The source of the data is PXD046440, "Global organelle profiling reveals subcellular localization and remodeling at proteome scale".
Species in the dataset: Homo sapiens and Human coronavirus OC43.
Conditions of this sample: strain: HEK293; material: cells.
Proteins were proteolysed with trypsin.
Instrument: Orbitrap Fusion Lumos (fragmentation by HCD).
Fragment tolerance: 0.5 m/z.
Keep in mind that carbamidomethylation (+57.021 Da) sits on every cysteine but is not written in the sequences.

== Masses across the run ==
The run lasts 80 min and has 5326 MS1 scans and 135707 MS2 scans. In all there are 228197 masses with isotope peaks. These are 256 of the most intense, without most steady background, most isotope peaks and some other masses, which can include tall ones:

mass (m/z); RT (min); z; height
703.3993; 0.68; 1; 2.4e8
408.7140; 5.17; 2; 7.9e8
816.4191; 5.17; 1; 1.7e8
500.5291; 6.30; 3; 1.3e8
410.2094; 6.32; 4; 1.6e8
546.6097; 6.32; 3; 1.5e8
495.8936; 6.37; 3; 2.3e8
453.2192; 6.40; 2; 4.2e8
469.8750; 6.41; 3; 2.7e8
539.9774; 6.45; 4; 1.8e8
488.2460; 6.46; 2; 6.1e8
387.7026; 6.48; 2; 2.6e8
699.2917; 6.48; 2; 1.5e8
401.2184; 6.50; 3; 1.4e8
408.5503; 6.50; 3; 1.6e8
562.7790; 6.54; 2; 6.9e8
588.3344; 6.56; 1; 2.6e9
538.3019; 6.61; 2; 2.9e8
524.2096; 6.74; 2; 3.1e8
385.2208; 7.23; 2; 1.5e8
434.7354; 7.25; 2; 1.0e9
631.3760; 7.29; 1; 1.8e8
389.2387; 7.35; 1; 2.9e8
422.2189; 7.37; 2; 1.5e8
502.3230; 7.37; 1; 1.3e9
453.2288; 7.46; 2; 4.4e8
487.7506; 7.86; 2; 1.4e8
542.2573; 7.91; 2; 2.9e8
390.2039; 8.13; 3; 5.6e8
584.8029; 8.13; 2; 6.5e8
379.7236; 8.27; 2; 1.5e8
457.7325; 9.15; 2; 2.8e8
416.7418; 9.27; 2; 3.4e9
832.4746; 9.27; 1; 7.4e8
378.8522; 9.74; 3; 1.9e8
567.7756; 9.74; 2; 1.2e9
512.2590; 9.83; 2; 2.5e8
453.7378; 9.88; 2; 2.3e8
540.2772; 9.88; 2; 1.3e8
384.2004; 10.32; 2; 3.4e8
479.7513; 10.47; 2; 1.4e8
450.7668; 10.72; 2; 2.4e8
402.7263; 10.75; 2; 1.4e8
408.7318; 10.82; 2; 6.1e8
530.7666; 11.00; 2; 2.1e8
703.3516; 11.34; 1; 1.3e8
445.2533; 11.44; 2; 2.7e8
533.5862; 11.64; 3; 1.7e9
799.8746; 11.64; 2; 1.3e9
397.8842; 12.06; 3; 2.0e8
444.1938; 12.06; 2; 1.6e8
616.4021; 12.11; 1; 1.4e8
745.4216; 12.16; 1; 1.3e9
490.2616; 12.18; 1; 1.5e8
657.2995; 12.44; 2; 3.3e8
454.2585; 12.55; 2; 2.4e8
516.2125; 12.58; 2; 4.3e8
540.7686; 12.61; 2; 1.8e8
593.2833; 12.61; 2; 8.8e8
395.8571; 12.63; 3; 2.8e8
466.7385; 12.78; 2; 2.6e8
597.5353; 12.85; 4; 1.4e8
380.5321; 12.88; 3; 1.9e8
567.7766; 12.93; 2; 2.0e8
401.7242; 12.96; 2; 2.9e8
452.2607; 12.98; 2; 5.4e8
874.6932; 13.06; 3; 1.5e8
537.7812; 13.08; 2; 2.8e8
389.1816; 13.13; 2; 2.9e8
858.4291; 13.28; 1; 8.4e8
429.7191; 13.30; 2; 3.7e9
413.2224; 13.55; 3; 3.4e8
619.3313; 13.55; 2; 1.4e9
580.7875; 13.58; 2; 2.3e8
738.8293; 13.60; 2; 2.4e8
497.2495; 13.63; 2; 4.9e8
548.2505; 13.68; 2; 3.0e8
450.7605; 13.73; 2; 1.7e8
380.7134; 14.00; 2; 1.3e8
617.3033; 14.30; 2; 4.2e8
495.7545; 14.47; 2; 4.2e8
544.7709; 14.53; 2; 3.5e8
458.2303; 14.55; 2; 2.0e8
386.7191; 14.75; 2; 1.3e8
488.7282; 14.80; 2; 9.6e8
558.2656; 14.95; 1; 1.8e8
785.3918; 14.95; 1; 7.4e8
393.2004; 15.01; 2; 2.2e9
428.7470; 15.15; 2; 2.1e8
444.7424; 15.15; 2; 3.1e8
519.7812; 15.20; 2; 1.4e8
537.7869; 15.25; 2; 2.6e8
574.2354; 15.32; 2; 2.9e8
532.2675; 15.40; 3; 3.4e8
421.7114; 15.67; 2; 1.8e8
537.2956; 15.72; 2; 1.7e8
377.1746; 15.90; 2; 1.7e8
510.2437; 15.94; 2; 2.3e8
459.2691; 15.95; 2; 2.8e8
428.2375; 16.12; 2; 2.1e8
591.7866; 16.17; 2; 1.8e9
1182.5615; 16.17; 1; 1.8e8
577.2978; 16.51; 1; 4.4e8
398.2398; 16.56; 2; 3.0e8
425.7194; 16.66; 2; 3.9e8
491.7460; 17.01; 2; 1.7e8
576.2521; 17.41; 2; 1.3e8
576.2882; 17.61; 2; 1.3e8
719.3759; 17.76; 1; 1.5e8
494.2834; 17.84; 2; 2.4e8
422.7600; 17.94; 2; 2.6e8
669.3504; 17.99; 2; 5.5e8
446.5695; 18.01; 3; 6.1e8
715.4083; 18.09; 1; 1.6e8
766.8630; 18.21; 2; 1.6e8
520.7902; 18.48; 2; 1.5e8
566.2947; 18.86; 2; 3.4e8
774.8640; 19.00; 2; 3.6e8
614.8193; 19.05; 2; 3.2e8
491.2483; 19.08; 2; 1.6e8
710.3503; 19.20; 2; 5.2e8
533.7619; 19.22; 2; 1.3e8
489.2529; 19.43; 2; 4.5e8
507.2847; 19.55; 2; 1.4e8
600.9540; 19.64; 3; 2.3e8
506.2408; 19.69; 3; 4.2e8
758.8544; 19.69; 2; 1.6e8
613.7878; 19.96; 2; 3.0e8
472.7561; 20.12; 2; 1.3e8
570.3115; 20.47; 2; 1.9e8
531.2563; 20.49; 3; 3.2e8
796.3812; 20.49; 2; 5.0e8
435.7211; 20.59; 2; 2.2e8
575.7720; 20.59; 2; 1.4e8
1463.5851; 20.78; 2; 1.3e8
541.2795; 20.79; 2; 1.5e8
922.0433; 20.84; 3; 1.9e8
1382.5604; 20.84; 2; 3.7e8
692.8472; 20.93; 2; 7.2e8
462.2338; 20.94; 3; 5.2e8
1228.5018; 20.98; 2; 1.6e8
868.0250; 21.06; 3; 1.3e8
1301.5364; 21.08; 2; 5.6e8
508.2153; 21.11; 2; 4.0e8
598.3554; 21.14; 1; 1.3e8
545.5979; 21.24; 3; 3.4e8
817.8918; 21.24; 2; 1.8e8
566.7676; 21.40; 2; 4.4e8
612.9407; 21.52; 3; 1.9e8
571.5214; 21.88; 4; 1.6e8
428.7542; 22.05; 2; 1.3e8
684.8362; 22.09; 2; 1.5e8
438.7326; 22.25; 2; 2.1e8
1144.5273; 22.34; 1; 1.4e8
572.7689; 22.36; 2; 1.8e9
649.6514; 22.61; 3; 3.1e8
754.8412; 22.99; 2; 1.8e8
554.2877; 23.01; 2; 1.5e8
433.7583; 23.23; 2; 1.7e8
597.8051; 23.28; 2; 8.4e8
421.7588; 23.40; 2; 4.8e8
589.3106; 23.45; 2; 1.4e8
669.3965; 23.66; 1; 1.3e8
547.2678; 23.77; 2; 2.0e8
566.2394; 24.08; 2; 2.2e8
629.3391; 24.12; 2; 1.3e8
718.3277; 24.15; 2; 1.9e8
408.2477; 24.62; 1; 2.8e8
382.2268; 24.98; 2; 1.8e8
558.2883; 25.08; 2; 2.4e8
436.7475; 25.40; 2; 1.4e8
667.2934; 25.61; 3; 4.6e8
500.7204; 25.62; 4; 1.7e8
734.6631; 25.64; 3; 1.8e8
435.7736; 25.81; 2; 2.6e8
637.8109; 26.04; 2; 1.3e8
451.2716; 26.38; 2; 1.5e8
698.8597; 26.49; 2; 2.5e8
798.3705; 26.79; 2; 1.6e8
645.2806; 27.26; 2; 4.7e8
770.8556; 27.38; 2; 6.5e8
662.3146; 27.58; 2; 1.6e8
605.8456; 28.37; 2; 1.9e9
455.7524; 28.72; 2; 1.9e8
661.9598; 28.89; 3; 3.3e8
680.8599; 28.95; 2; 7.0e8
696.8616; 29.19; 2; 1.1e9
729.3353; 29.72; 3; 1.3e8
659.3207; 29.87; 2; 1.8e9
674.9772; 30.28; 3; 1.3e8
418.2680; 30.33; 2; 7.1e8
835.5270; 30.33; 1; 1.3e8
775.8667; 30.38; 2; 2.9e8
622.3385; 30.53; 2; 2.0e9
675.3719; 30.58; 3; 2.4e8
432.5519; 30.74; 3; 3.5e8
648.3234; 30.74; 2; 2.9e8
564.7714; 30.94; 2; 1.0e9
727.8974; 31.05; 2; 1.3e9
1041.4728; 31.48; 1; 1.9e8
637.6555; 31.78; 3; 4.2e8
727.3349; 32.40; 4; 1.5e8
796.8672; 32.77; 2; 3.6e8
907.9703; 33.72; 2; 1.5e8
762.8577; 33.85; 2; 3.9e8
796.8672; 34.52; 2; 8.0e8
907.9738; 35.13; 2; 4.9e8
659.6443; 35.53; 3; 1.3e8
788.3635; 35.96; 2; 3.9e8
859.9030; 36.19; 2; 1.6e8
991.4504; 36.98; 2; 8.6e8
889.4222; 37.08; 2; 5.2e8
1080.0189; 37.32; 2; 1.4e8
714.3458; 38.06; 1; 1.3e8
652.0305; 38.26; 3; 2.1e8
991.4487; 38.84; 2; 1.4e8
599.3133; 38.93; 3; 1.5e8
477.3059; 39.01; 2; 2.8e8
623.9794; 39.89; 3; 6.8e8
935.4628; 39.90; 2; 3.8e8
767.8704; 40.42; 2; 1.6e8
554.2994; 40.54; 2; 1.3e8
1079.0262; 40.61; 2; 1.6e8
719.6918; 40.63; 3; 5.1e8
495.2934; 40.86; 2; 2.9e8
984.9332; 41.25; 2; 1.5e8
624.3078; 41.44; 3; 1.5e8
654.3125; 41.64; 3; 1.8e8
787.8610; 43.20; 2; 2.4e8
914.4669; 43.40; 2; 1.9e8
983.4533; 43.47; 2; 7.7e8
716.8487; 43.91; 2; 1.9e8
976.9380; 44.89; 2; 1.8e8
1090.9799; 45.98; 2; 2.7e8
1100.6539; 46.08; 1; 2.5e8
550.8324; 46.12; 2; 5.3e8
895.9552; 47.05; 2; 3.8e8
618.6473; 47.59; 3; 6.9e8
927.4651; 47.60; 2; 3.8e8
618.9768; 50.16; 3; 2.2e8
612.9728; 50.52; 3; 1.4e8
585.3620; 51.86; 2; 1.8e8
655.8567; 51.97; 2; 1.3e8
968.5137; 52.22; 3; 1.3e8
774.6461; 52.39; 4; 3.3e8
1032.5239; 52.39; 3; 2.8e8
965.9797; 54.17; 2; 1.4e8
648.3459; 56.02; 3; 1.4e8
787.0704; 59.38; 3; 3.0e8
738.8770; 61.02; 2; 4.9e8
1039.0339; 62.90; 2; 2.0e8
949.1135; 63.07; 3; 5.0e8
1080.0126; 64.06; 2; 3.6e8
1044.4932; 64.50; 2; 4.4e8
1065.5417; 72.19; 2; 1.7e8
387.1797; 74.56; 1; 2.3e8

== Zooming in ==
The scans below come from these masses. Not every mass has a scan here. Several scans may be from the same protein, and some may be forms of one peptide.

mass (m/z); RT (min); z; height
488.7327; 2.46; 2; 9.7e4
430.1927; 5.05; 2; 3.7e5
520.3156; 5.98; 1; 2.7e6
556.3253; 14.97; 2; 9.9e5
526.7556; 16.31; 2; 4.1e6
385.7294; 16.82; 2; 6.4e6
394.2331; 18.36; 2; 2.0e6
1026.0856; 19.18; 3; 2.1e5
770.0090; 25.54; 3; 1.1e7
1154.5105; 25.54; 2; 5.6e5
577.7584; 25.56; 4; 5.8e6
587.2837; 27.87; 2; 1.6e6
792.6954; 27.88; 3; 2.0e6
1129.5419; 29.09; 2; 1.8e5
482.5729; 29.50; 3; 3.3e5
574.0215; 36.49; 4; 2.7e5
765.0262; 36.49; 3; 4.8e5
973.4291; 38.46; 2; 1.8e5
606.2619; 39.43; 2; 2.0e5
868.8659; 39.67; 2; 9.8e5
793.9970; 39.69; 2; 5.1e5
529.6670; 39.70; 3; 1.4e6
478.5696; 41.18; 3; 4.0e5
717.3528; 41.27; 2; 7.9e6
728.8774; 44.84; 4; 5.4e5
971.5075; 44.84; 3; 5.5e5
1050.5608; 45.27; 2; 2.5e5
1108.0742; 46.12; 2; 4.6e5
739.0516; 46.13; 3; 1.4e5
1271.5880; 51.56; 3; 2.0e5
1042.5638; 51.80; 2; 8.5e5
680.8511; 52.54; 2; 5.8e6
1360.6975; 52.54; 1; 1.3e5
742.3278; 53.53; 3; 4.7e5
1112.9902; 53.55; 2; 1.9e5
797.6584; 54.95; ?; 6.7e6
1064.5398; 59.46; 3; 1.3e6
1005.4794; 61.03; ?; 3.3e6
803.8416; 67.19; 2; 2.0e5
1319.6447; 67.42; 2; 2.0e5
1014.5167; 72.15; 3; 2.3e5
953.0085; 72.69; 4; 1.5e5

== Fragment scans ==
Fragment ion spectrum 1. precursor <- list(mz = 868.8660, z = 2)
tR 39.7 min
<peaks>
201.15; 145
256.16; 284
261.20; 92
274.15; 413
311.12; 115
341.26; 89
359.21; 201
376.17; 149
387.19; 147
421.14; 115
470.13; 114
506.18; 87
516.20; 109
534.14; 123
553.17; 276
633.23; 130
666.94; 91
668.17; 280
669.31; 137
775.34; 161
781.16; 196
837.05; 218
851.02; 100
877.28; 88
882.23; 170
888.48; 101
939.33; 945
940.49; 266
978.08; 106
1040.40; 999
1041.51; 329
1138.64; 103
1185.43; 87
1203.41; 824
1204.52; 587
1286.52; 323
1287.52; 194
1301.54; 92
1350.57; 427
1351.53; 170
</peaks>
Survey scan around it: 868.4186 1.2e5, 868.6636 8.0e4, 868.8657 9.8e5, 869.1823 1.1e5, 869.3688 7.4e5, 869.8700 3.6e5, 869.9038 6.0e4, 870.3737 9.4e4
Hits:
1) ADAEENLEDAM[+15.9949]EEVR	fairly high, 90%
Source protein: G-protein coupled receptor-associated protein LMBRD2 (LMBRD2, Q68DH5)
Matched peaks: y2 (274.15), y11 (1350.57), b4 (387.19), b5 (516.20), y2-H2O (256.16), y11-H2O++ (666.94), b10-H2O (1040.40), a4 (359.21), b10-H2O iso1 (1041.51), y11 iso1 (1351.53)

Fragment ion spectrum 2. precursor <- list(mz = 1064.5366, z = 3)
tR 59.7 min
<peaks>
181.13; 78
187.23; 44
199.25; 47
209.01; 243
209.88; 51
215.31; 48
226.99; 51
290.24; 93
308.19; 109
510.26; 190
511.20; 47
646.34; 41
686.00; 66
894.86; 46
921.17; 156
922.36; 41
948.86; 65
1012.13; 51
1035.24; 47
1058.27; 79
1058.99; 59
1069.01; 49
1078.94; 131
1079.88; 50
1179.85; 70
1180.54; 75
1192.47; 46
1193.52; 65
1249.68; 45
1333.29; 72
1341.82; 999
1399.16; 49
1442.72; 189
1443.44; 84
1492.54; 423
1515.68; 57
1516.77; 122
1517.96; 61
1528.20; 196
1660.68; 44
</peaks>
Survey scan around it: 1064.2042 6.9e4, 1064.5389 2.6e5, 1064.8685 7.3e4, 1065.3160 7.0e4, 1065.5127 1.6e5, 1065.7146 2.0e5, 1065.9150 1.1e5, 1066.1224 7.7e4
Hits:
1) HAVSDPSILDSLDLNEDEREVLINN[+0.9840]INR	very low, 15%
2) HAVSDPSILDSLDLNEDEREVLIN[+0.9840]NINR	very low, 10%
3) HAVSDPSILDSLDLNEDEREVLINNIN[+0.9840]R	very low, 10%
Localization is not certain.
Source protein: Eukaryotic translation initiation factor 2 subunit 1 (EIF2S1, P05198), if the peptide is right
Matched peaks, assuming the first: y11++ (686.00), y15++ (921.17), y18++ (1078.94), y20++ (1193.52), y21++ (1249.68), y23++ (1341.82), y23+++ (894.86), y24++ (1399.16), y25++ (1442.72), y26++ (1492.54), y27++ (1528.20), b2 (209.01), b3 (308.19), b5 (510.26), b3-H2O (290.24), a2 (181.13), b5 iso1 (511.20)

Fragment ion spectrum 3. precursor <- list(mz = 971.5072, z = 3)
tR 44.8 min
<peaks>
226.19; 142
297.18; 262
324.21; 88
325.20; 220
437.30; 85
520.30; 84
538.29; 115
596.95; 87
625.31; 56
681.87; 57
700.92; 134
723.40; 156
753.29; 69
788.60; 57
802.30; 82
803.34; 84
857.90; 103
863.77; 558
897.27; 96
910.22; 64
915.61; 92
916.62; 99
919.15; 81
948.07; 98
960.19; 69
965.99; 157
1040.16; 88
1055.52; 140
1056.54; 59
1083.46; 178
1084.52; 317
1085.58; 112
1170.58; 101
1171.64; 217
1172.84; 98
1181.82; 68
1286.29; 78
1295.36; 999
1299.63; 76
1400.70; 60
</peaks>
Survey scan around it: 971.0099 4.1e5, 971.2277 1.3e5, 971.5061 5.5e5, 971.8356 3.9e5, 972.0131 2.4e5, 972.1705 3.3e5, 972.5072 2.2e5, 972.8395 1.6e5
Hits:
1) APGVPEFHSSILVTDLGHGTSSPPAPVSR	fairly high, 90%
Source protein: MLX-interacting protein (MLXIP, Q9HAP2)
Matched peaks: y7 (723.40), y11 (1055.52), y12++ (596.95), y13++ (625.31), y14++ (681.87), y23++ (1181.82), y25+++ (863.77), y27+++ (915.61), y28+++ (948.07), b3 (226.19), b4 (325.20), a4 (297.18), y11 iso1 (1056.54)

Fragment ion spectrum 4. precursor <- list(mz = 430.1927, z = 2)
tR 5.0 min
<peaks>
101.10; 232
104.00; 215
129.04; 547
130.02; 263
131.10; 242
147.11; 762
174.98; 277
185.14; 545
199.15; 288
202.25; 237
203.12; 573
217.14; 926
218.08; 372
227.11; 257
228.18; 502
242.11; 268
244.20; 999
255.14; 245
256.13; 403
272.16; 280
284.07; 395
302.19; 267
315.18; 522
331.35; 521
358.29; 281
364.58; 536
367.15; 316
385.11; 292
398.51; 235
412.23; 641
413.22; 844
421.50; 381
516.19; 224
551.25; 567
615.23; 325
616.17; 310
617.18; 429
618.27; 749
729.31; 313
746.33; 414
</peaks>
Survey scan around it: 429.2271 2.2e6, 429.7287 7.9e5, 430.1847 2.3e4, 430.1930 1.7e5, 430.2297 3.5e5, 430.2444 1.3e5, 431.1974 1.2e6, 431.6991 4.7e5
Hits:
1) DQATAEQP	fairly high, 85%
Source protein: Conserved oligomeric Golgi complex subunit 2 (COG2, Q14746)
Matched peaks: b3 (315.18), b2-NH3 or y2-NH3 (227.11), y2 or b2 (244.20), precursor-H2O++ (421.50)

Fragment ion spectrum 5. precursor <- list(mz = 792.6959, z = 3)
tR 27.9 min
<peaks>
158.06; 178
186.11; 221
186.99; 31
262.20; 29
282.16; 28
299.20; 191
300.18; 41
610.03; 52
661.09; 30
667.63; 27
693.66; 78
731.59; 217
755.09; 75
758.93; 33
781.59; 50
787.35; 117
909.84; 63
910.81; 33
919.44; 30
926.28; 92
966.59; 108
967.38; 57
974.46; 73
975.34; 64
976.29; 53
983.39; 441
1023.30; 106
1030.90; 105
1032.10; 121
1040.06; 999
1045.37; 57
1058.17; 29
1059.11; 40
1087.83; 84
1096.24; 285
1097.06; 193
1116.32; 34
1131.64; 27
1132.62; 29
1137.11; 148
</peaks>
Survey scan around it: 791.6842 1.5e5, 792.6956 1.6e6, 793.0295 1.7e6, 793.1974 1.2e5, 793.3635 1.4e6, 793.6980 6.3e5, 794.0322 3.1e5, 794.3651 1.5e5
Hits:
1) NAIINCLDEDRQREEEEDK	high, 99%
Source protein: MICAL-like protein 1 (MICALL1, Q8N3F8)
Matched peaks: y2 (262.20), y9++ (610.03), y10++ (667.63), y14++ (926.28), y15++ (983.39), y17++ (1096.24), y18++ (1131.64), b2 (186.11), b3 (299.20), b17++ (1058.17), y8-NH3 (1045.37), b3-NH3 (282.16), a2 (158.06), y16-NH3++ or y16-H2O++ (1030.90)

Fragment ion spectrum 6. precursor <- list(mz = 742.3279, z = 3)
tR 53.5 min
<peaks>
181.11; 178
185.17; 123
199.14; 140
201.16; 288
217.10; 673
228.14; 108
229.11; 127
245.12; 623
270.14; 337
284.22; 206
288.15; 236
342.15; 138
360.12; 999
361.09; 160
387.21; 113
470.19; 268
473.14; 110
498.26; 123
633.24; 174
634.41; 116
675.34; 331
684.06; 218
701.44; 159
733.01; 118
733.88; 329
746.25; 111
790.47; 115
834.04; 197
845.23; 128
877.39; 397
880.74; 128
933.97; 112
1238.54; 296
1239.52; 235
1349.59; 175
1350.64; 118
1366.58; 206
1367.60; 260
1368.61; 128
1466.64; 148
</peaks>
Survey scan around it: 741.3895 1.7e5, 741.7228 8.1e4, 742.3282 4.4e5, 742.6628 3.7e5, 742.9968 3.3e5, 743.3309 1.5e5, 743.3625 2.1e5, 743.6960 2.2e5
Hits:
1) DEDLSSLVQDDDM[+15.9949]LYWHK	high, 99%
Source protein: MLX-interacting protein (MLXIP, Q9HAP2)
Matched peaks: y2 (284.22), y3 (470.19), y4 (633.24), y9 (1238.54), y10 (1366.58), y10++ (684.06), y14++ (877.39), b2 (245.12), b3 (360.12), b4 (473.14), y10-NH3 (1349.59), b3-H2O (342.15), a2 (217.10), b3 iso1 (361.09), y9 iso1 (1239.52), y10-NH3 iso1 (1350.64)

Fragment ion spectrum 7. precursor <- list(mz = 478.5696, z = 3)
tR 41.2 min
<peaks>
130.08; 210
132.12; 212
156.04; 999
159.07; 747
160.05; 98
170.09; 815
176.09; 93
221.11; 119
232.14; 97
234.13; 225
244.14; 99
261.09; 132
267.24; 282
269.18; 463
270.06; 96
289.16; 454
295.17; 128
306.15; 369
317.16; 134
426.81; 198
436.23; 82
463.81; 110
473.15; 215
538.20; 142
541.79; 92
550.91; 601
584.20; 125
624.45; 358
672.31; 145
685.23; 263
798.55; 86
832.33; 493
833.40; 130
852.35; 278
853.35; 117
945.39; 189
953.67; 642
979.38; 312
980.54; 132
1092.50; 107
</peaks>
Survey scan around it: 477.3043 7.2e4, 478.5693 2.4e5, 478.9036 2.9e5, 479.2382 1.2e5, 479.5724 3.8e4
Hits:
1) WFFTSARPGDLH	high, 99%
Source protein: Pre-rRNA-processing protein TSR1 homolog (TSR1, Q2NL82)
Matched peaks: y1 (156.04), y2 (269.18), y4++ (221.11), y5 (538.20), y8 (852.35), y8++ (426.81), y9 (953.67), y10++ (550.91), y11++ (624.45), y10-H2O++ (541.79), a2 (306.15), immonium W (159.07), y8 iso1 (853.35)

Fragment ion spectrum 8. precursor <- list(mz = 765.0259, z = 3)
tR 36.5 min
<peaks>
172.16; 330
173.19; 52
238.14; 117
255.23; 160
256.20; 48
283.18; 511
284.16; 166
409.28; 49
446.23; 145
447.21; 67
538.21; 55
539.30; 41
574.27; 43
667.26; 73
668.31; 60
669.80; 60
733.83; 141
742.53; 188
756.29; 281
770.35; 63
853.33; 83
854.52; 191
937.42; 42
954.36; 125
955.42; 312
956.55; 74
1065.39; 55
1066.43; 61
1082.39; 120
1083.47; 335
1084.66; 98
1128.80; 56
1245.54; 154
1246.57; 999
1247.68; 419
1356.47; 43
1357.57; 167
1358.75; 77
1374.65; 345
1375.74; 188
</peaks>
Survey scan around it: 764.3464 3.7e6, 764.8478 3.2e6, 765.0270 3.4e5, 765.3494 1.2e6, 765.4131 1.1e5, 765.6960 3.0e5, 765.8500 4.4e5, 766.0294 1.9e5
Hits:
1) NPVCHFVTPLDGSVDVDEHR	fairly high, 90%
Source protein: MLX-interacting protein (MLXIP, Q9HAP2)
Matched peaks: y6 (770.35), y10 (1128.80), b7 (854.52), b8 (955.42), y4-H2O (538.21), b8-H2O (937.42), a3 (283.18)

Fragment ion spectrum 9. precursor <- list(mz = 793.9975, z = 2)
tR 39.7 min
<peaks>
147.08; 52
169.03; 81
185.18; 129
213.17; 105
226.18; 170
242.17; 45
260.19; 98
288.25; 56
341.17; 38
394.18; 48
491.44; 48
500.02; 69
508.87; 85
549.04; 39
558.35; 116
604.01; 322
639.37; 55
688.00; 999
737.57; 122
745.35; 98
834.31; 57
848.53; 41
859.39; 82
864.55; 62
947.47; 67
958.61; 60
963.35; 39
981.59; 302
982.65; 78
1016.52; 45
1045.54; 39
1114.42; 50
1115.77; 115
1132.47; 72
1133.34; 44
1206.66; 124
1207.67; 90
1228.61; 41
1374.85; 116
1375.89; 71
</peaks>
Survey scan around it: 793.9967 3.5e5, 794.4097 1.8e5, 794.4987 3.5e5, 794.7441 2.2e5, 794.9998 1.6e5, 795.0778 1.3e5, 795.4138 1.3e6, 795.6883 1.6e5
Hits:
1) IVPAPKPEPVSLVLK	high, 99%
Source protein: MLX-interacting protein (MLXIP, Q9HAP2)
Matched peaks: y1 (147.08), y2 (260.19), y9 (981.59), y9++ (491.44), y11 (1206.66), y11++ (604.01), y12++ (639.37), y13 (1374.85), y13++ (688.00), b2 (213.17), b11 (1115.77), b11++ (558.35), b12 (1228.61), y2-H2O (242.17), y3-H2O (341.17), a2 (185.18), y14++ or y7-H2O (737.57), y9 iso1 (982.65), y11 iso1 (1207.67), y13 iso1 (1375.89)

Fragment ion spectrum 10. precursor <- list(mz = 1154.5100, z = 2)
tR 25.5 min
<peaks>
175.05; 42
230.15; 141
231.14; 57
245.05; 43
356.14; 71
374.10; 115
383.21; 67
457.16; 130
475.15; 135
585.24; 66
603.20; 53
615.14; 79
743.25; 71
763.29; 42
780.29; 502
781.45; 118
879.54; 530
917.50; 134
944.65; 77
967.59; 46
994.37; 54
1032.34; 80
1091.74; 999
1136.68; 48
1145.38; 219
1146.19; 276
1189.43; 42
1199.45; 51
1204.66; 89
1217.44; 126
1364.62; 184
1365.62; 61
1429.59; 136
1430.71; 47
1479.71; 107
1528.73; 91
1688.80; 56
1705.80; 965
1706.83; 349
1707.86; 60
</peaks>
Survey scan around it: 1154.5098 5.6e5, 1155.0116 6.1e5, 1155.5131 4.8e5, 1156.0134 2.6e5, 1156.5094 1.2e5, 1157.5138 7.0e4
Hits:
1) EDETKPEDCIPDVPGNEHAR	high, 99%
Source protein: Retinitis pigmentosa 9 protein (RP9, Q8TA86)
Matched peaks: y1 (175.05), y3 (383.21), y7 (780.29), y8 (879.54), y9 (994.37), y10 (1091.74), y11 (1204.66), y12 (1364.62), y13 (1479.71), y15 (1705.80), y16++ (917.50), b2 (245.05), b3 (374.10), b4 (475.15), b5 (603.20), b10 (1217.44), b12 (1429.59), b13 (1528.73), y7-NH3 (763.29), y15-NH3 (1688.80), b3-H2O (356.14), b4-H2O (457.16), b5-H2O (585.24), b10-H2O (1199.45), precursor-H2O++ (1145.38), y7 iso1 (781.45), y12 iso1 (1365.62), b12 iso1 (1430.71), y15 iso1 (1706.83)

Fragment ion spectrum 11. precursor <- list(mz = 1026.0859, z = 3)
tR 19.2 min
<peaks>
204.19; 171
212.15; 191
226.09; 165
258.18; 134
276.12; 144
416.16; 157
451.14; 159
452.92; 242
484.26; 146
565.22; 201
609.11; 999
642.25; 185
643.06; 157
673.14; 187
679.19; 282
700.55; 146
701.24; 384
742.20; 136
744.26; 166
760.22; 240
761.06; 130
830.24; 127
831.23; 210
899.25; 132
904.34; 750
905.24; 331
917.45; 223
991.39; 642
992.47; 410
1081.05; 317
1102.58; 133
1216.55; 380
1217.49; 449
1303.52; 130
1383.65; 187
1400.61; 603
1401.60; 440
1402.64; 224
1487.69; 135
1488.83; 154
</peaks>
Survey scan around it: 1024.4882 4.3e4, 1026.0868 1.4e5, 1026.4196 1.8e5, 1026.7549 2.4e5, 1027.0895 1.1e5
Hits:
1) DCPNSGQASPCASEQSPSPQSPQNNCSGK	fairly high, 90%
Source protein: MLX-interacting protein (MLXIP, Q9HAP2)
Matched peaks: y2 (204.19), y4 (451.14), y4++ (226.09), y5 (565.22), y6 (679.19), y8 (904.34), y8++ (452.92), y9 (991.39), y11 (1216.55), y11++ (609.11), y12 (1303.52), y13 (1400.61), y13++ (701.24), y14 (1487.69), y14++ (744.26), b2 (276.12), b8 (830.24), b9 (917.45), y13-NH3 (1383.65), b7-NH3 (742.20), b9-H2O (899.25), a12 (1217.49), y8 iso1 (905.24), y9 iso1 (992.47), y13 iso1 (1401.60), y14 iso1 (1488.83)

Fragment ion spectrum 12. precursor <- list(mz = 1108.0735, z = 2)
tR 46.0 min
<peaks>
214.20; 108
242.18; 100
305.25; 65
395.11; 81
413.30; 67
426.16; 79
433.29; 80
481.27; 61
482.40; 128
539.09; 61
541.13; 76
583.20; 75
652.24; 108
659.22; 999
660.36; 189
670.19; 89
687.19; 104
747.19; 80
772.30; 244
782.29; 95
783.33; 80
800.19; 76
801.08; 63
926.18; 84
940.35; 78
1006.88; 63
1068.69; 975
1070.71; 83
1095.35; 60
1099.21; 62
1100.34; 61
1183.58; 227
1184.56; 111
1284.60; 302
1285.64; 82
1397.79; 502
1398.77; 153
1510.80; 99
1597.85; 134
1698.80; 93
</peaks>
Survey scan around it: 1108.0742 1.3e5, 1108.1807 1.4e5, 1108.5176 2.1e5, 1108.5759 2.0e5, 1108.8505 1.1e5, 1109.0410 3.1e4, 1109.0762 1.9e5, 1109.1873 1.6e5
Hits:
1) QLSTSTSILTDPAQLPEQASK	high, 99%
Source protein: MLX-interacting protein (MLXIP, Q9HAP2)
Matched peaks: y3 (305.25), y4 (433.29), y6 (659.22), y7 (772.30), y10 (1068.69), y11 (1183.58), y12 (1284.60), y13 (1397.79), y14 (1510.80), y15 (1597.85), y16 (1698.80), b2 (242.18), y11-H2O++ (583.20), y14-H2O++ (747.19), b4-NH3 (413.30), b7-H2O (687.19), a2 (214.20), precursor-H2O++ (1099.21), y6 iso1 (660.36), y11 iso1 (1184.56), y12 iso1 (1285.64), y13 iso1 (1398.77)

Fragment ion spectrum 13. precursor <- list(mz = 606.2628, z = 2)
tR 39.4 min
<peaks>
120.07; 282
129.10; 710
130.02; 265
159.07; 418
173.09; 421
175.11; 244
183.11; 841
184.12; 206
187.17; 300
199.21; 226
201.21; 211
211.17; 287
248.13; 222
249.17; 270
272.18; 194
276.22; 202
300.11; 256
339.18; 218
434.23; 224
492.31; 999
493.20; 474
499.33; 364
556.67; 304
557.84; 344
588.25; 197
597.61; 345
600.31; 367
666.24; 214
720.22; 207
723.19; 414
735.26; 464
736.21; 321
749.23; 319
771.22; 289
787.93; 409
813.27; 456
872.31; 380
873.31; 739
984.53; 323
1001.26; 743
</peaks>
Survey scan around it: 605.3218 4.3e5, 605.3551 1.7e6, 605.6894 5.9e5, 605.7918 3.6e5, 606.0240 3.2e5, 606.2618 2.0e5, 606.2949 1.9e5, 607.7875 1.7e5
Hits:
1) [+42.0106]-AADVFM[+15.9949]CSPR	fairly high, 90%
Source protein: MLX-interacting protein (MLXIP, Q9HAP2)
Matched peaks: y1 (175.11), y5 (666.24), y6 (813.27), b3 (300.11), y2 or a3 (272.18), precursor-H2O++ (597.61), immonium F (120.07)

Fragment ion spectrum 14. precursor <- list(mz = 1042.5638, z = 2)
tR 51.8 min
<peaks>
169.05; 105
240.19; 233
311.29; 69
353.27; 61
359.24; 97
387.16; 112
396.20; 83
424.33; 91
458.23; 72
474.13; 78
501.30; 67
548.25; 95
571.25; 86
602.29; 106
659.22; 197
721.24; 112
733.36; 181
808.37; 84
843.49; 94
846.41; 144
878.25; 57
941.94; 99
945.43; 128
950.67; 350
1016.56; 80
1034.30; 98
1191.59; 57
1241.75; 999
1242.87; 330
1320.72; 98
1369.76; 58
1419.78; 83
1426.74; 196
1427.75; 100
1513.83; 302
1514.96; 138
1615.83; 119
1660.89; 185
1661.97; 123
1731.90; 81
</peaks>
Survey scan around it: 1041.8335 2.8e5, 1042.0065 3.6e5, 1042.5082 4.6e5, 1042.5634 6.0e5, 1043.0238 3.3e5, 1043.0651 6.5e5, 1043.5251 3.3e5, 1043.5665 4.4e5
Hits:
1) IAPAAFSGQPQAVIMTSGPLK	high, 99%
Source protein: MLX-interacting protein (MLXIP, Q9HAP2)
Matched peaks: y5 (501.30), y6 (602.29), y7 (733.36), y8 (846.41), y9 (945.43), y10 (1016.56), y12 (1241.75), y13 (1369.76), y14 (1426.74), y15 (1513.83), y16 (1660.89), y17 (1731.90), y19++ (950.67), b4 (353.27), b5 (424.33), b6 (571.25), b9 (843.49), a5 or y4-H2O (396.20), precursor-NH3++ (1034.30), y12 iso1 (1242.87), y14 iso1 (1427.75), y15 iso1 (1514.96), y16 iso1 (1661.97)

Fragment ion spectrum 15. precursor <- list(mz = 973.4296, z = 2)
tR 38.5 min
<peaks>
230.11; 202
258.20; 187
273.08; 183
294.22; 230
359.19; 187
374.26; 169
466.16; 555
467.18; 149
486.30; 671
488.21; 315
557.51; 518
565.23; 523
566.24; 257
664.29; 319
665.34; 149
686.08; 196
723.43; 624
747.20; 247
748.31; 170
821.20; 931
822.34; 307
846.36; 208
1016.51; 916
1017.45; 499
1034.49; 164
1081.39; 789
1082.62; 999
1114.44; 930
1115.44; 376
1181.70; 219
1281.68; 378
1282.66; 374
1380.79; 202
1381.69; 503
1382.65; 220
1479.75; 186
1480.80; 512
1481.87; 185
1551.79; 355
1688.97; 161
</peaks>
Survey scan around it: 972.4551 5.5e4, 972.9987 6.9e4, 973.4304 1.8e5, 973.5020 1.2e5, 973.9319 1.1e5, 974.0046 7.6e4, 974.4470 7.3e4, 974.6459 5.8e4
Hits:
1) DNEESEQPPVPGT[+79.9663]PTLR	fairly high, 90%
2) DNEESEQPPVPGTPT[+79.9663]LR	very low, 10%
Localization is not certain.
Source protein: ATP-binding cassette sub-family C member 4 (ABCC4, O15439)
Matched peaks, assuming the first: y4 (486.30), y7 (821.20), y9 (1017.45), y10 (1114.44), b2 (230.11), b3 (359.19), b4 (488.21), y7-H3PO4 (723.43), y10-H3PO4 (1016.51), b6-H2O (686.08), y7 iso1 (822.34), y10 iso1 (1115.44)

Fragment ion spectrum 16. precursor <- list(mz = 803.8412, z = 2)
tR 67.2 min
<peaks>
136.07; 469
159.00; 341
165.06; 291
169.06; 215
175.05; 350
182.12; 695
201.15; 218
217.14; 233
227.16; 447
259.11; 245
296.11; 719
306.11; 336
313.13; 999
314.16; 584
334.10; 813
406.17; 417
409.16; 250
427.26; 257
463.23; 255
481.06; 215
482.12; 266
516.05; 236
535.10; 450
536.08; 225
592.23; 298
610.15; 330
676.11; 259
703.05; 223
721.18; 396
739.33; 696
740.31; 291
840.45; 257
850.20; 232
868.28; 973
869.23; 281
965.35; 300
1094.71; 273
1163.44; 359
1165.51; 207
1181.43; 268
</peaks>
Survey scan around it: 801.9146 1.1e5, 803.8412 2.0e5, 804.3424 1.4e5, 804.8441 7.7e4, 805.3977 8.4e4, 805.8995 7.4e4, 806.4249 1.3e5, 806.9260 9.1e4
Hits:
1) FWFEEEPESIMY	high, 99%
Source protein: ELMO domain-containing protein 2 (ELMOD2, Q8IZ81)
Matched peaks: y1 (182.12), y2 (313.13), b2 (334.10), b3 (481.06), b4 (610.15), b7 (965.35), b9 (1181.43), y3-NH3 (409.16), b3-H2O (463.23), b4-H2O (592.23), b5-H2O (721.18), b9-H2O (1163.44), a2 (306.11), y6 or b5 (739.33), b6-H2O or y7-H2O (850.20), y7 or b6 (868.28), immonium Y (136.07), immonium W (159.00)

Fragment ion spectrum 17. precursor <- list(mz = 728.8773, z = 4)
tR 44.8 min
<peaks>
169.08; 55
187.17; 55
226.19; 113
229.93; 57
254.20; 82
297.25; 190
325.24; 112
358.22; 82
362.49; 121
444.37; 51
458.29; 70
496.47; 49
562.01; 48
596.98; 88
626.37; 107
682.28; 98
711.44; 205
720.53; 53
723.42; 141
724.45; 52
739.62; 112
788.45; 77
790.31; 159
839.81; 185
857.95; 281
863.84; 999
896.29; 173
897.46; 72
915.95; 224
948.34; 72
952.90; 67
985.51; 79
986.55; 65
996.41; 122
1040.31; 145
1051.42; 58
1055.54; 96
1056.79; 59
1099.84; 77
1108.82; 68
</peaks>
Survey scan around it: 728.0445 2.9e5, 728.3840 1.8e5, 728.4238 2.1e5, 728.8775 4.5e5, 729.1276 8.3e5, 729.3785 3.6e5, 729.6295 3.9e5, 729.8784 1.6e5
The same neutral mass as scan 3, in a different charge state and at about the same time. Recurring here: that scan's b3, b4, y7, y11, y12++, y14++ and y25+++.
Hits:
1) APGVPEFHSSILVTDLGHGTSSPPAPVSR	high, 99%
Source protein: MLX-interacting protein (MLXIP, Q9HAP2)
Matched peaks: y4 (458.29), y4++ (229.93), y6 (626.37), y7 (723.42), y7++ (362.49), y11 (1055.54), y12++ (596.98), y14++ (682.28), y15++ (739.62), y16++ (790.31), y17++ (839.81), y18++ (896.29), y20++ (996.41), y25+++ (863.84), b2 (169.08), b3 (226.19), b4 (325.24), b11++ (562.01), a4 (297.25), y7 iso1 (724.45)

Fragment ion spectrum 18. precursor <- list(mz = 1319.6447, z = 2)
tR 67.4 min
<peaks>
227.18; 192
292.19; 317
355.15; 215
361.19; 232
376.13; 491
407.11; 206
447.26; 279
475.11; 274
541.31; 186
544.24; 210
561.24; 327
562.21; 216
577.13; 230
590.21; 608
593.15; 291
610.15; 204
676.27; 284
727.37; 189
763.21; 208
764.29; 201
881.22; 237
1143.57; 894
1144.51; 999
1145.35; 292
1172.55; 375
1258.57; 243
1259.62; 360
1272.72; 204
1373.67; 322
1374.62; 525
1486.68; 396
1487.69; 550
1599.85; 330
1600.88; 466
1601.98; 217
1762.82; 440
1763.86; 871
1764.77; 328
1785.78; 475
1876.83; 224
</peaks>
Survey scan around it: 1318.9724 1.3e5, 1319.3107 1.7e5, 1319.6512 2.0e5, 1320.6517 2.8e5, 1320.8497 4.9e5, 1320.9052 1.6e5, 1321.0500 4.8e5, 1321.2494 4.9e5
Hits:
1) AVYQDADIYLLDDPLSAVDAEVSR	fairly high, 90%
Source protein: ATP-binding cassette sub-family C member 4 (ABCC4, O15439)
Matched peaks: y3 (361.19), y5 (561.24), y6 (676.27), y11 (1143.57), y12 (1258.57), y13 (1373.67), y14 (1486.68), y15 (1599.85), y16 (1762.82), b5 (577.13), b7 (763.21), y5-NH3 (544.24)

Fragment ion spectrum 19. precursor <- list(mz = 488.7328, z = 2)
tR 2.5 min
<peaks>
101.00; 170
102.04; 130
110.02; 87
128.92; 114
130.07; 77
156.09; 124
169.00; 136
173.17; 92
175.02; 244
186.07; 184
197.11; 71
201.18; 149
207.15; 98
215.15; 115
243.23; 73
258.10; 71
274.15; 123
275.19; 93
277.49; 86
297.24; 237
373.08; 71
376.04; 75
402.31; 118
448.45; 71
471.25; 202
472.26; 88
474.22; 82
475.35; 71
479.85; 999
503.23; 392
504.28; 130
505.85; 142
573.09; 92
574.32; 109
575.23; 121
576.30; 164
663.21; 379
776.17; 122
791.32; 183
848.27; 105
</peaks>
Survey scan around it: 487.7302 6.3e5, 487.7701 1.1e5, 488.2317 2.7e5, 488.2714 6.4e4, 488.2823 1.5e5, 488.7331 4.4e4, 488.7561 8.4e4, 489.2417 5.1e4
Hits:
1) QGQCTQVR	high, 99%
Source protein: Small ribosomal subunit protein eS28 (RPS28, P62857)
Matched peaks: y1 (175.02), y2 (274.15), y3 (402.31), y4 (503.23), y5 (663.21), y6 (791.32), y7 (848.27), b2 (186.07), b4 (474.22), b5 (575.23), y4-H2O++ (243.23), b2-NH3 (169.00), a1 (101.00), precursor-H2O++ (479.85), y4 iso1 (504.28)

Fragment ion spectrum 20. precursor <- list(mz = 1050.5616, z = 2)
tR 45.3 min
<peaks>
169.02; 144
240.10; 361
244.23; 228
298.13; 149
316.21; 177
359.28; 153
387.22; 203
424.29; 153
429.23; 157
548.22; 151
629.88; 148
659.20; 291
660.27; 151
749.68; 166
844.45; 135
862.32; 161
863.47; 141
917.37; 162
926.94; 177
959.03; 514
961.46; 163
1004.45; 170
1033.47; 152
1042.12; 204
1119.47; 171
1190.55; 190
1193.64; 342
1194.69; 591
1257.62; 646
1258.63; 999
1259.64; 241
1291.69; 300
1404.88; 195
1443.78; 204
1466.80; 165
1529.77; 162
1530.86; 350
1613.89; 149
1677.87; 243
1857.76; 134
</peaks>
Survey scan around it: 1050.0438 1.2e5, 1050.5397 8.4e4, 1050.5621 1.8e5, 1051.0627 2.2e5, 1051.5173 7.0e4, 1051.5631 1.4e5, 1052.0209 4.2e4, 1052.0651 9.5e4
Relative to scan 14, the neutral mass is about 16.00 Da heavier. The peaks in common include scan 14's b5. Moved by the same mass: scan 14's y8 to 862.32, y9 to 961.46, y12 to 1257.62, y15 to 1529.77.
Hits:
1) IAPAAFSGQPQAVIM[+15.9949]TSGPLK	fairly high, 90%
Source protein: MLX-interacting protein (MLXIP, Q9HAP2)
Matched peaks: y8 (862.32), y9 (961.46), y12 (1257.62), y15 (1529.77), b5 (424.29), y8-H2O (844.45)

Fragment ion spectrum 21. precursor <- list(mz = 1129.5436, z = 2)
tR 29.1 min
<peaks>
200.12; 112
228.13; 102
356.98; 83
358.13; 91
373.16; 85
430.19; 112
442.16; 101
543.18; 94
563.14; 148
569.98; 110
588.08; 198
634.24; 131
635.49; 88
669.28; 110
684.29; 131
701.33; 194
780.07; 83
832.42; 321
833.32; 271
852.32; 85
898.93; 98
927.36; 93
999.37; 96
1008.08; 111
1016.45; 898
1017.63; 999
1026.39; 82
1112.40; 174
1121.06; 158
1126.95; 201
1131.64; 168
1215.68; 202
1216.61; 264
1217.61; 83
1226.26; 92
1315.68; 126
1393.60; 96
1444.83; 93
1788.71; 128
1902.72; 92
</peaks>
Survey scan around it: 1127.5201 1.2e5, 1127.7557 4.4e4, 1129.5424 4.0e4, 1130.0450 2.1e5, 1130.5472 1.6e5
Hits:
1) QVENGGTEEVAQPSPTASLESK	fairly high, 90%
Source protein: MICAL-like protein 1 (MICALL1, Q8N3F8)
Matched peaks: y5 (563.14), y6 (634.24), y8 (832.42), y10 (1016.45), y12 (1215.68), b2 (228.13), b3 (356.98), y10-NH3 (999.37), b7-NH3 (669.28), b9-NH3 (927.36), b10-NH3 (1026.39), a2 (200.12)

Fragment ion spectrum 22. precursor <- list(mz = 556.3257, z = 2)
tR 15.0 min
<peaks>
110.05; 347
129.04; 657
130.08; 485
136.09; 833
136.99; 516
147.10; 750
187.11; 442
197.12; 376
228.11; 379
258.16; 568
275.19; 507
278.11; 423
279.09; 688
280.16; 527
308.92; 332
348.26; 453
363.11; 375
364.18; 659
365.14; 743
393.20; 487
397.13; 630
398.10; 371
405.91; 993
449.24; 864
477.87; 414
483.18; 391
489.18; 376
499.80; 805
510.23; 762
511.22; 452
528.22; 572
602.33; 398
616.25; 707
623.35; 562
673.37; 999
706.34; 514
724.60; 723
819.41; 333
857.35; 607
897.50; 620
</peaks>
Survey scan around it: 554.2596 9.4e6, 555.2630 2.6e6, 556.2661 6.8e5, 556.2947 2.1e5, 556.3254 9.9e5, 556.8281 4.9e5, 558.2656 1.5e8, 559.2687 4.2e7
Hits:
1) LTSHAITLQK	high, 99%
Source protein: MLX-interacting protein (MLXIP, Q9HAP2)
Matched peaks: y1 (147.10), y2 (275.19), y4 (489.18), y5 (602.33), y6 (673.37), y7++ (405.91), y8 (897.50), y8++ (449.24), y9++ (499.80), b5 (510.23), b6 (623.35), y1-H2O (129.04), b2-H2O (197.12), b7-H2O (706.34), b8-H2O (819.41), a2 (187.11), immonium H (110.05)

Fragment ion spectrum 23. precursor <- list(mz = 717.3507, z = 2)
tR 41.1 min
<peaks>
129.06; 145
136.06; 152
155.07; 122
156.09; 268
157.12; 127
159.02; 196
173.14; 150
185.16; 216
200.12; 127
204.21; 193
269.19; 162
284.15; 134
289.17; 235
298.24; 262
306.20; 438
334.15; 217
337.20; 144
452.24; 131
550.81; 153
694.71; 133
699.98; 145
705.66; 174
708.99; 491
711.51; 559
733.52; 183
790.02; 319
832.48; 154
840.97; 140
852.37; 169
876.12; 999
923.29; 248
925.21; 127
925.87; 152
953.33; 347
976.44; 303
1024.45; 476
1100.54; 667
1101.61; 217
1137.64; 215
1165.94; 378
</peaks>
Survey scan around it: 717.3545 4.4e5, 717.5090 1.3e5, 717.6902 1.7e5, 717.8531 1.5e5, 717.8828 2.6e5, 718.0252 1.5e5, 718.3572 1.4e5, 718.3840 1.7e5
The same neutral mass as scan 7, at another charge and at about the same time. The peaks in common include scan 7's y1, y2, y8, y9 and y10++.
Hits:
1) WFFTSARPGDLH	high, 99%
Source protein: Pre-rRNA-processing protein TSR1 homolog (TSR1, Q2NL82)
Matched peaks: y1 (156.09), y2 (269.19), y8 (852.37), y9 (953.33), y10 (1100.54), y10++ (550.81), b2 (334.15), b8-NH3 (976.44), a2 (306.20), y10 iso1 (1101.61)

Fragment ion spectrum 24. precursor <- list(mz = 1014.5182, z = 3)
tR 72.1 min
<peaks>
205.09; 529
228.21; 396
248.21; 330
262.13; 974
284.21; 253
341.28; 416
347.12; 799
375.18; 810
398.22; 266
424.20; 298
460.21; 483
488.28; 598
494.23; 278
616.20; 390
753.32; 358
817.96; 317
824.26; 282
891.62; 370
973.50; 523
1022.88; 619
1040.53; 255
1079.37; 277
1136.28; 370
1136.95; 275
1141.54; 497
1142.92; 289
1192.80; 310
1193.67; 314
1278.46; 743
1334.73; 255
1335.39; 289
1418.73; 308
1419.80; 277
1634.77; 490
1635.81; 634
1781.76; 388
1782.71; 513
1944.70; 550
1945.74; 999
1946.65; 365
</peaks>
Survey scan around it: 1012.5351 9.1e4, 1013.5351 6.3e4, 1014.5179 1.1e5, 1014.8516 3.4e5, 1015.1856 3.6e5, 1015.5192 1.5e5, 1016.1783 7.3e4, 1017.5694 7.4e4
Hits:
1) GM[+15.9949]GILGLINLVYFSENYTSEAHQILSR	high, 99%
Source protein: ELMO domain-containing protein 2 (ELMOD2, Q8IZ81)
Matched peaks: y2 (262.13), y4 (488.28), y5 (616.20), y6 (753.32), y7 (824.26), y9 (1040.53), y10 (1141.54), y12 (1418.73), y14 (1634.77), y14++ (817.96), y15 (1781.76), y15++ (891.62), y17++ (1022.88), y18++ (1079.37), y19++ (1136.28), y20++ (1192.80), b2 (205.09), a4 (347.12), a5 (460.21), y3 or b4 (375.18), y12 iso1 (1419.80), y15 iso1 (1782.71)

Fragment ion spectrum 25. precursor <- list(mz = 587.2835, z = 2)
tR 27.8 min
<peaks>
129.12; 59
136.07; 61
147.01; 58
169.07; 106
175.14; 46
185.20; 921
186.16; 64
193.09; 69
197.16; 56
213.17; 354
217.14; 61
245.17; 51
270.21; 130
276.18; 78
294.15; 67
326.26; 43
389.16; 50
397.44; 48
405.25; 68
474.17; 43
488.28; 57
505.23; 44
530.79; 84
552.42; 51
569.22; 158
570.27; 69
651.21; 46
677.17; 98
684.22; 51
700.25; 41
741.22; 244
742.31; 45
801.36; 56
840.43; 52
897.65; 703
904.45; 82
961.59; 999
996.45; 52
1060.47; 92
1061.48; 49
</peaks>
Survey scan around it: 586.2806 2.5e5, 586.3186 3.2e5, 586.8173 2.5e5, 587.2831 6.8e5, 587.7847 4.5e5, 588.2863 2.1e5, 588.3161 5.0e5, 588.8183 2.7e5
Hits:
1) IVGYGDFQM[+15.9949]K	high, 99%
Source protein: Pre-rRNA-processing protein TSR1 homolog (TSR1, Q2NL82)
Matched peaks: y1 (147.01), y2 (294.15), y4 (569.22), y5 (684.22), y6 (741.22), y7 (904.45), y8 (961.59), y9 (1060.47), y9++ (530.79), b2 (213.17), b3 (270.21), y1-H2O (129.12), y2-H2O (276.18), a2 (185.20), immonium Y (136.07), y4 iso1 (570.27), y6 iso1 (742.31), y9 iso1 (1061.48)

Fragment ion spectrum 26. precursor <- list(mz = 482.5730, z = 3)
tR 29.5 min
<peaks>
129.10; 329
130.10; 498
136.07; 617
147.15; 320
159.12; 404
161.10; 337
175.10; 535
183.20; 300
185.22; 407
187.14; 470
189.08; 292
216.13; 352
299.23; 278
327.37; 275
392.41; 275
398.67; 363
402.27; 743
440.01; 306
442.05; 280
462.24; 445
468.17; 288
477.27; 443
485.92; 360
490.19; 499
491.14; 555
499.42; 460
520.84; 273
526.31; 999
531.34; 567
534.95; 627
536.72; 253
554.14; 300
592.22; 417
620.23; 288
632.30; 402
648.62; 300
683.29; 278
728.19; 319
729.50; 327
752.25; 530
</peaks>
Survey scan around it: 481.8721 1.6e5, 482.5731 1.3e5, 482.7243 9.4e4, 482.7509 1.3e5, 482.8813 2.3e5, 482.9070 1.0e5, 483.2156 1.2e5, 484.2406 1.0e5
Hits:
1) GMVSTSSLEELHR	high, 99%
Source protein: MLX-interacting protein (MLXIP, Q9HAP2)
Matched peaks: y1 (175.10), y4 (554.14), y5 (683.29), y6++ (398.67), y7++ (442.05), y8++ (485.92), y9++ (536.72), b2 (189.08), y11-H2O++ (620.23), a2 (161.10)

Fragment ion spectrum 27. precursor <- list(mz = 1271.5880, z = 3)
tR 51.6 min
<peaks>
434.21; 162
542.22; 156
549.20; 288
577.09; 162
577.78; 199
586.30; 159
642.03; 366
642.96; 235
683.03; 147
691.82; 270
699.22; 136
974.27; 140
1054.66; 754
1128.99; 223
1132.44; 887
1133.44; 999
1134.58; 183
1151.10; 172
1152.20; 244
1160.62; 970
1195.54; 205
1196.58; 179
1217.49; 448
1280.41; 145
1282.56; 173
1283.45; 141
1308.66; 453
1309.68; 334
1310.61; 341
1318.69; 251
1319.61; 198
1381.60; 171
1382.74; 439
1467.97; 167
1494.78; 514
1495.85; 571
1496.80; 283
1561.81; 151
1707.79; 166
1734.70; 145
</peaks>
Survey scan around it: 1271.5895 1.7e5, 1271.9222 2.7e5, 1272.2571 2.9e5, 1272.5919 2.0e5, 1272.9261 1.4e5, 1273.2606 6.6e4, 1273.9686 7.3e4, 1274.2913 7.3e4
Hits:
1) ADPGRQESLQAEVIPDPM[+15.9949]EGEQTWPTEEELSEAK	fairly high, 90%
Source protein: Pre-rRNA-processing protein TSR1 homolog (TSR1, Q2NL82)
Matched peaks: y4 (434.21), y10 (1132.44), y11 (1318.69), b10++ (542.22), b11++ (577.78), b12 (1282.56), b12++ (642.03), b13 (1381.60), b13++ (691.82), b14 (1494.78), b21++ (1133.44), y20-H2O++ (1151.10), b27-H2O++ (1495.85), b12 iso1 (1283.45), y11 iso1 (1319.61)

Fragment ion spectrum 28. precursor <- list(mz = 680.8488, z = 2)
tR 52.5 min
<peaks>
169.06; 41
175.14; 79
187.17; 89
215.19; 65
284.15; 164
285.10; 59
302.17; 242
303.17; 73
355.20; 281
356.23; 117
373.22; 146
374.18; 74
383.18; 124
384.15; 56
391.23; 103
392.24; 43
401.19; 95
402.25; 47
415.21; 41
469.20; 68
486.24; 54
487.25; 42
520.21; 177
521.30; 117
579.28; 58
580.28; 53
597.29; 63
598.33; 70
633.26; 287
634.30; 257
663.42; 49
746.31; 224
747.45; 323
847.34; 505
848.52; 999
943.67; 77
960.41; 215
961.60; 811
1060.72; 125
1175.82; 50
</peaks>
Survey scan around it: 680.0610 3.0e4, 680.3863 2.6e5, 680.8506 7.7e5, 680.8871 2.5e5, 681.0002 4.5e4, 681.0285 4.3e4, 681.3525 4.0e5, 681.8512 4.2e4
Hits:
1) EGDVLTLLESER	high, 99%
Source protein: Small ribosomal subunit protein eS28 (RPS28, P62857)
Matched peaks: y1 (175.14), y3 (391.23), y4 (520.21), y5 (633.26), y6 (746.31), y7 (847.34), y8 (960.41), b2 (187.17), b3 (302.17), b4 (401.19), y7-H2O++ (415.21), y8-NH3 (943.67), b2-H2O (169.06), b3-H2O (284.15), b4-H2O (383.18), b6-H2O (597.29), a5 (486.24), a4 or y3-H2O (373.22)

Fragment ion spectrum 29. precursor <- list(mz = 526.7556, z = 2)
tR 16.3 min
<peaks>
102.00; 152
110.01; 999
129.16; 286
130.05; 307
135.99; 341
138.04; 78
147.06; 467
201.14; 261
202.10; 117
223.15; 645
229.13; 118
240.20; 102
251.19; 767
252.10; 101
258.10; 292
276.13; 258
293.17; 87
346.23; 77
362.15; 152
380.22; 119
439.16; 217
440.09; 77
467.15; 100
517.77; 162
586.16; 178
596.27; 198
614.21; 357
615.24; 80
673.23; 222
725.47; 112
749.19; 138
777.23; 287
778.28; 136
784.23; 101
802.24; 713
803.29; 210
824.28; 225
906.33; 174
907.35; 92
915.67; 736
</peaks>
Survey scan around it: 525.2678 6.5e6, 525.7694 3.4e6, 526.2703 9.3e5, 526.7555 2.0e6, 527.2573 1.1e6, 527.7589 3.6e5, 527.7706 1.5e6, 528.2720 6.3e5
Hits:
1) HLESFYEK	high, 99%
Source protein: Retinitis pigmentosa 9 protein (RP9, Q8TA86)
Matched peaks: y1 (147.06), y2 (276.13), y3 (439.16), y4 (586.16), y5 (673.23), y6 (802.24), b2 (251.19), b3 (380.22), b4 (467.15), b5 (614.21), b6 (777.23), b7 (906.33), y1-NH3 (130.05), y2-H2O (258.10), b3-H2O (362.15), b5-H2O (596.27), a2 (223.15), precursor-H2O++ (517.77), immonium Y (135.99), y3 iso1 (440.09), b5 iso1 (615.24), b6 iso1 (778.28), y6 iso1 (803.29), b7 iso1 (907.35)

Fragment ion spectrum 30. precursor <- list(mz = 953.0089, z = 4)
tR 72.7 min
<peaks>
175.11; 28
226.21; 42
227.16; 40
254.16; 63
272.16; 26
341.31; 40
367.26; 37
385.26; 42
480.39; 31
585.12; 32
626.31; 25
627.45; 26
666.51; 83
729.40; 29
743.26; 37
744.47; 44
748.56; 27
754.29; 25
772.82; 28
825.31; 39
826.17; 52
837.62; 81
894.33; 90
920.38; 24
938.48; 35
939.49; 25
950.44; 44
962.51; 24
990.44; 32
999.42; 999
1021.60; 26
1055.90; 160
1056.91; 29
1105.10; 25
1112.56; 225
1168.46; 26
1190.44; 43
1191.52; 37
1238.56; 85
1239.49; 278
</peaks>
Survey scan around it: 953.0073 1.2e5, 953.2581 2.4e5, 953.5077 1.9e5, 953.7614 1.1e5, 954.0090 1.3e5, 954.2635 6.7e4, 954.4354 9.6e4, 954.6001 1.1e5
Hits:
1) ASLLIQQALTM[+15.9949]FPGVLLPLLESCSVRPDASVSSHR	high, 99%
Source protein: Ribosome quality control complex subunit TCF25 (TCF25, Q9BQ70)
Matched peaks: y1 (175.11), y5 (585.12), y7 (743.26), y13++ (729.40), y14++ (772.82), y15++ (837.62), y16++ (894.33), y17++ (950.44), y18++ (999.42), y18+++ (666.51), y20++ (1112.56), y23++ (1238.56), y23+++ (826.17), b3 (272.16), b4 (385.26), b6 (626.31), b7 (754.29), b8 (825.31), b9 (938.48), b3-H2O (254.16), b4-H2O (367.26), b9-H2O (920.38), b10-H2O (1021.60), b11-H2O (1168.46), y19++ or y29-H2O+++ (1055.90), b9 iso1 (939.49)

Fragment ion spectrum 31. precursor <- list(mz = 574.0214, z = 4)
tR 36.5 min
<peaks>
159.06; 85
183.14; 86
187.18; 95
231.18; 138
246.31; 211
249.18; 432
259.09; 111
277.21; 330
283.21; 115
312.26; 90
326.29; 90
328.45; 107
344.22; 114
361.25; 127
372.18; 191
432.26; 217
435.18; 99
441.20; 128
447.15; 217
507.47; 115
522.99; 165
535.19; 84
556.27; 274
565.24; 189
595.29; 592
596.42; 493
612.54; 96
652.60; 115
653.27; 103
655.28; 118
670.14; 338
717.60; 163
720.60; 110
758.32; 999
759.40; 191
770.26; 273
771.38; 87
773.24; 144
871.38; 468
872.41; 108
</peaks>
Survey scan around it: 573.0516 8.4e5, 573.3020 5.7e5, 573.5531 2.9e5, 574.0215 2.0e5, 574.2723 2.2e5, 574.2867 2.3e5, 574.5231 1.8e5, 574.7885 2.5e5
Hits:
1) NPVCHFVTPLDGSVDVDEHR	high, 99%
Source protein: MLX-interacting protein (MLXIP, Q9HAP2)
Matched peaks: y2 (312.26), y3 (441.20), y4 (556.27), y5 (655.28), y6 (770.26), y7++ (435.18), y10++ (565.24), y12++ (670.14), y12+++ (447.15), y13++ (720.60), a3 (283.21), y6 iso1 (771.38)

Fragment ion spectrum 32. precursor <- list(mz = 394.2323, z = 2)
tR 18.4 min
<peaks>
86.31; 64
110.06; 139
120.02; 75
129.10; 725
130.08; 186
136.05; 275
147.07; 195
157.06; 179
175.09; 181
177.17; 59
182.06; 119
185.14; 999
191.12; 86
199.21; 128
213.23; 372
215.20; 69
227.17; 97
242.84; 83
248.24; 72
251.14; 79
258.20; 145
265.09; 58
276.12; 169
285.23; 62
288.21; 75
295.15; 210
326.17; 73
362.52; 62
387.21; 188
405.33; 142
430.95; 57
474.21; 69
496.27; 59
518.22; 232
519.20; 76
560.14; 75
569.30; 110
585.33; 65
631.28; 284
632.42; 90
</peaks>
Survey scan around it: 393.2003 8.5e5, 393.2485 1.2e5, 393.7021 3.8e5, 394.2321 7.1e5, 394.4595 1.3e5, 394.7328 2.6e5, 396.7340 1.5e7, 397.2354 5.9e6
Hits:
1) GVLLEEK	fairly high, 95%
Source protein: MICAL-like protein 1 (MICALL1, Q8N3F8)
Matched peaks: y1 (147.07), y2 (276.12), y4 (518.22), y5 (631.28), b2 (157.06), y2-H2O (258.20), y3-H2O (387.21), a2 (129.10), y4 iso1 (519.20), y5 iso1 (632.42)

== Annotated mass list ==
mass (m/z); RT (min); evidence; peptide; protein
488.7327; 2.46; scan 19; QGQCTQVR; RPS28
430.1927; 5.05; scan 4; DQATAEQP; COG2
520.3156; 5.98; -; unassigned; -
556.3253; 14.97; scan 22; LTSHAITLQK; MLXIP
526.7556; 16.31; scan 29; HLESFYEK; RP9
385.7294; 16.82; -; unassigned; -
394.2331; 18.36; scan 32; GVLLEEK; MICALL1
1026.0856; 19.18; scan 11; DCPNSGQASPCASEQSPSPQSPQNNCSGK; MLXIP
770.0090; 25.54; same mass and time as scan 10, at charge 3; EDETKPEDCIPDVPGNEHAR; RP9
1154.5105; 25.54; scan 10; EDETKPEDCIPDVPGNEHAR; RP9
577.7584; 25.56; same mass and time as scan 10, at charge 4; EDETKPEDCIPDVPGNEHAR; RP9
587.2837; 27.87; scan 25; IVGYGDFQM[+15.9949]K; TSR1
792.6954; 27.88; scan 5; NAIINCLDEDRQREEEEDK; MICALL1
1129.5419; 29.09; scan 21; QVENGGTEEVAQPSPTASLESK; MICALL1
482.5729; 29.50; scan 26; GMVSTSSLEELHR; MLXIP
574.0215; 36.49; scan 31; NPVCHFVTPLDGSVDVDEHR; MLXIP
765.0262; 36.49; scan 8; NPVCHFVTPLDGSVDVDEHR; MLXIP
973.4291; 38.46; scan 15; DNEESEQPPVPGT[+79.9663]PTLR (site uncertain); ABCC4
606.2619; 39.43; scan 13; [+42.0106]-AADVFM[+15.9949]CSPR; MLXIP
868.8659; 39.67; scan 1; ADAEENLEDAM[+15.9949]EEVR; LMBRD2
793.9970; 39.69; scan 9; IVPAPKPEPVSLVLK; MLXIP
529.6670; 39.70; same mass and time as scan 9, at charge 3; IVPAPKPEPVSLVLK; MLXIP
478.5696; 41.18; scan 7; WFFTSARPGDLH; TSR1
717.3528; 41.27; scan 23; WFFTSARPGDLH; TSR1
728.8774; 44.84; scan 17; APGVPEFHSSILVTDLGHGTSSPPAPVSR; MLXIP
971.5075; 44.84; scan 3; APGVPEFHSSILVTDLGHGTSSPPAPVSR; MLXIP
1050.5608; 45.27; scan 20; IAPAAFSGQPQAVIM[+15.9949]TSGPLK; MLXIP
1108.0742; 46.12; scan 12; QLSTSTSILTDPAQLPEQASK; MLXIP
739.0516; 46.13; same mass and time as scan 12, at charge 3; QLSTSTSILTDPAQLPEQASK; MLXIP
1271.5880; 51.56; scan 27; ADPGRQESLQAEVIPDPM[+15.9949]EGEQTWPTEEELSEAK; TSR1
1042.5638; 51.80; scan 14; IAPAAFSGQPQAVIMTSGPLK; MLXIP
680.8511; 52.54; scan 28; EGDVLTLLESER; RPS28
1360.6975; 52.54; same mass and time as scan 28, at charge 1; EGDVLTLLESER; RPS28
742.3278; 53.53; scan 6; DEDLSSLVQDDDM[+15.9949]LYWHK; MLXIP
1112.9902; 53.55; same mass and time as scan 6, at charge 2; DEDLSSLVQDDDM[+15.9949]LYWHK; MLXIP
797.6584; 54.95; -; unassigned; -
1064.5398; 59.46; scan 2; HAVSDPSILDSLDLNEDEREVLINN[+0.9840]INR (only a guess); EIF2S1, if the peptide is right
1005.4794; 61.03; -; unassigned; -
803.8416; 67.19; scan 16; FWFEEEPESIMY; ELMOD2
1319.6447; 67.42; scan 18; AVYQDADIYLLDDPLSAVDAEVSR; ABCC4
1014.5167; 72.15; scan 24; GM[+15.9949]GILGLINLVYFSENYTSEAHQILSR; ELMOD2
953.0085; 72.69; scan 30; ASLLIQQALTM[+15.9949]FPGVLLPLLESCSVRPDASVSSHR; TCF25

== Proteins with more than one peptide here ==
- Scans 3, 6, 8, 9, 11, 12, 13, 14, 17, 20, 22, 26 and 31: 10 peptides of MLX-interacting protein (MLXIP, Q9HAP2). These scans cover residues 2-11, 180-199, 238-255, 557-571, 575-595, 619-647, 680-708, 752-761, 850-862 and 887-907 of its 919 residues.
- Scans 5, 21 and 32: 3 peptides of MICAL-like protein 1 (MICALL1, Q8N3F8). These scans cover residues 401-422, 702-708 and 796-814 of its 863 residues.
- Scans 7, 23, 25 and 27: 3 peptides of Pre-rRNA-processing protein TSR1 homolog (TSR1, Q2NL82). These scans cover residues 133-144, 291-300 and 347-380 of its 804 residues.
- Scans 10 and 29: 2 peptides of Retinitis pigmentosa 9 protein (RP9, Q8TA86). These scans cover residues 47-54 and 62-81 of its 221 residues.
- Scans 15 and 18: 2 peptides of ATP-binding cassette sub-family C member 4 (ABCC4, O15439). These scans cover residues 548-571 and 634-650 of its 1325 residues.
- Scans 16 and 24: 2 peptides of ELMO domain-containing protein 2 (ELMOD2, Q8IZ81). These scans cover residues 168-194 and 255-266 of its 293 residues.
- Scans 19 and 28: 2 peptides of Small ribosomal subunit protein eS28 (RPS28, P62857). These scans cover residues 24-31 and 52-63 of its 69 residues.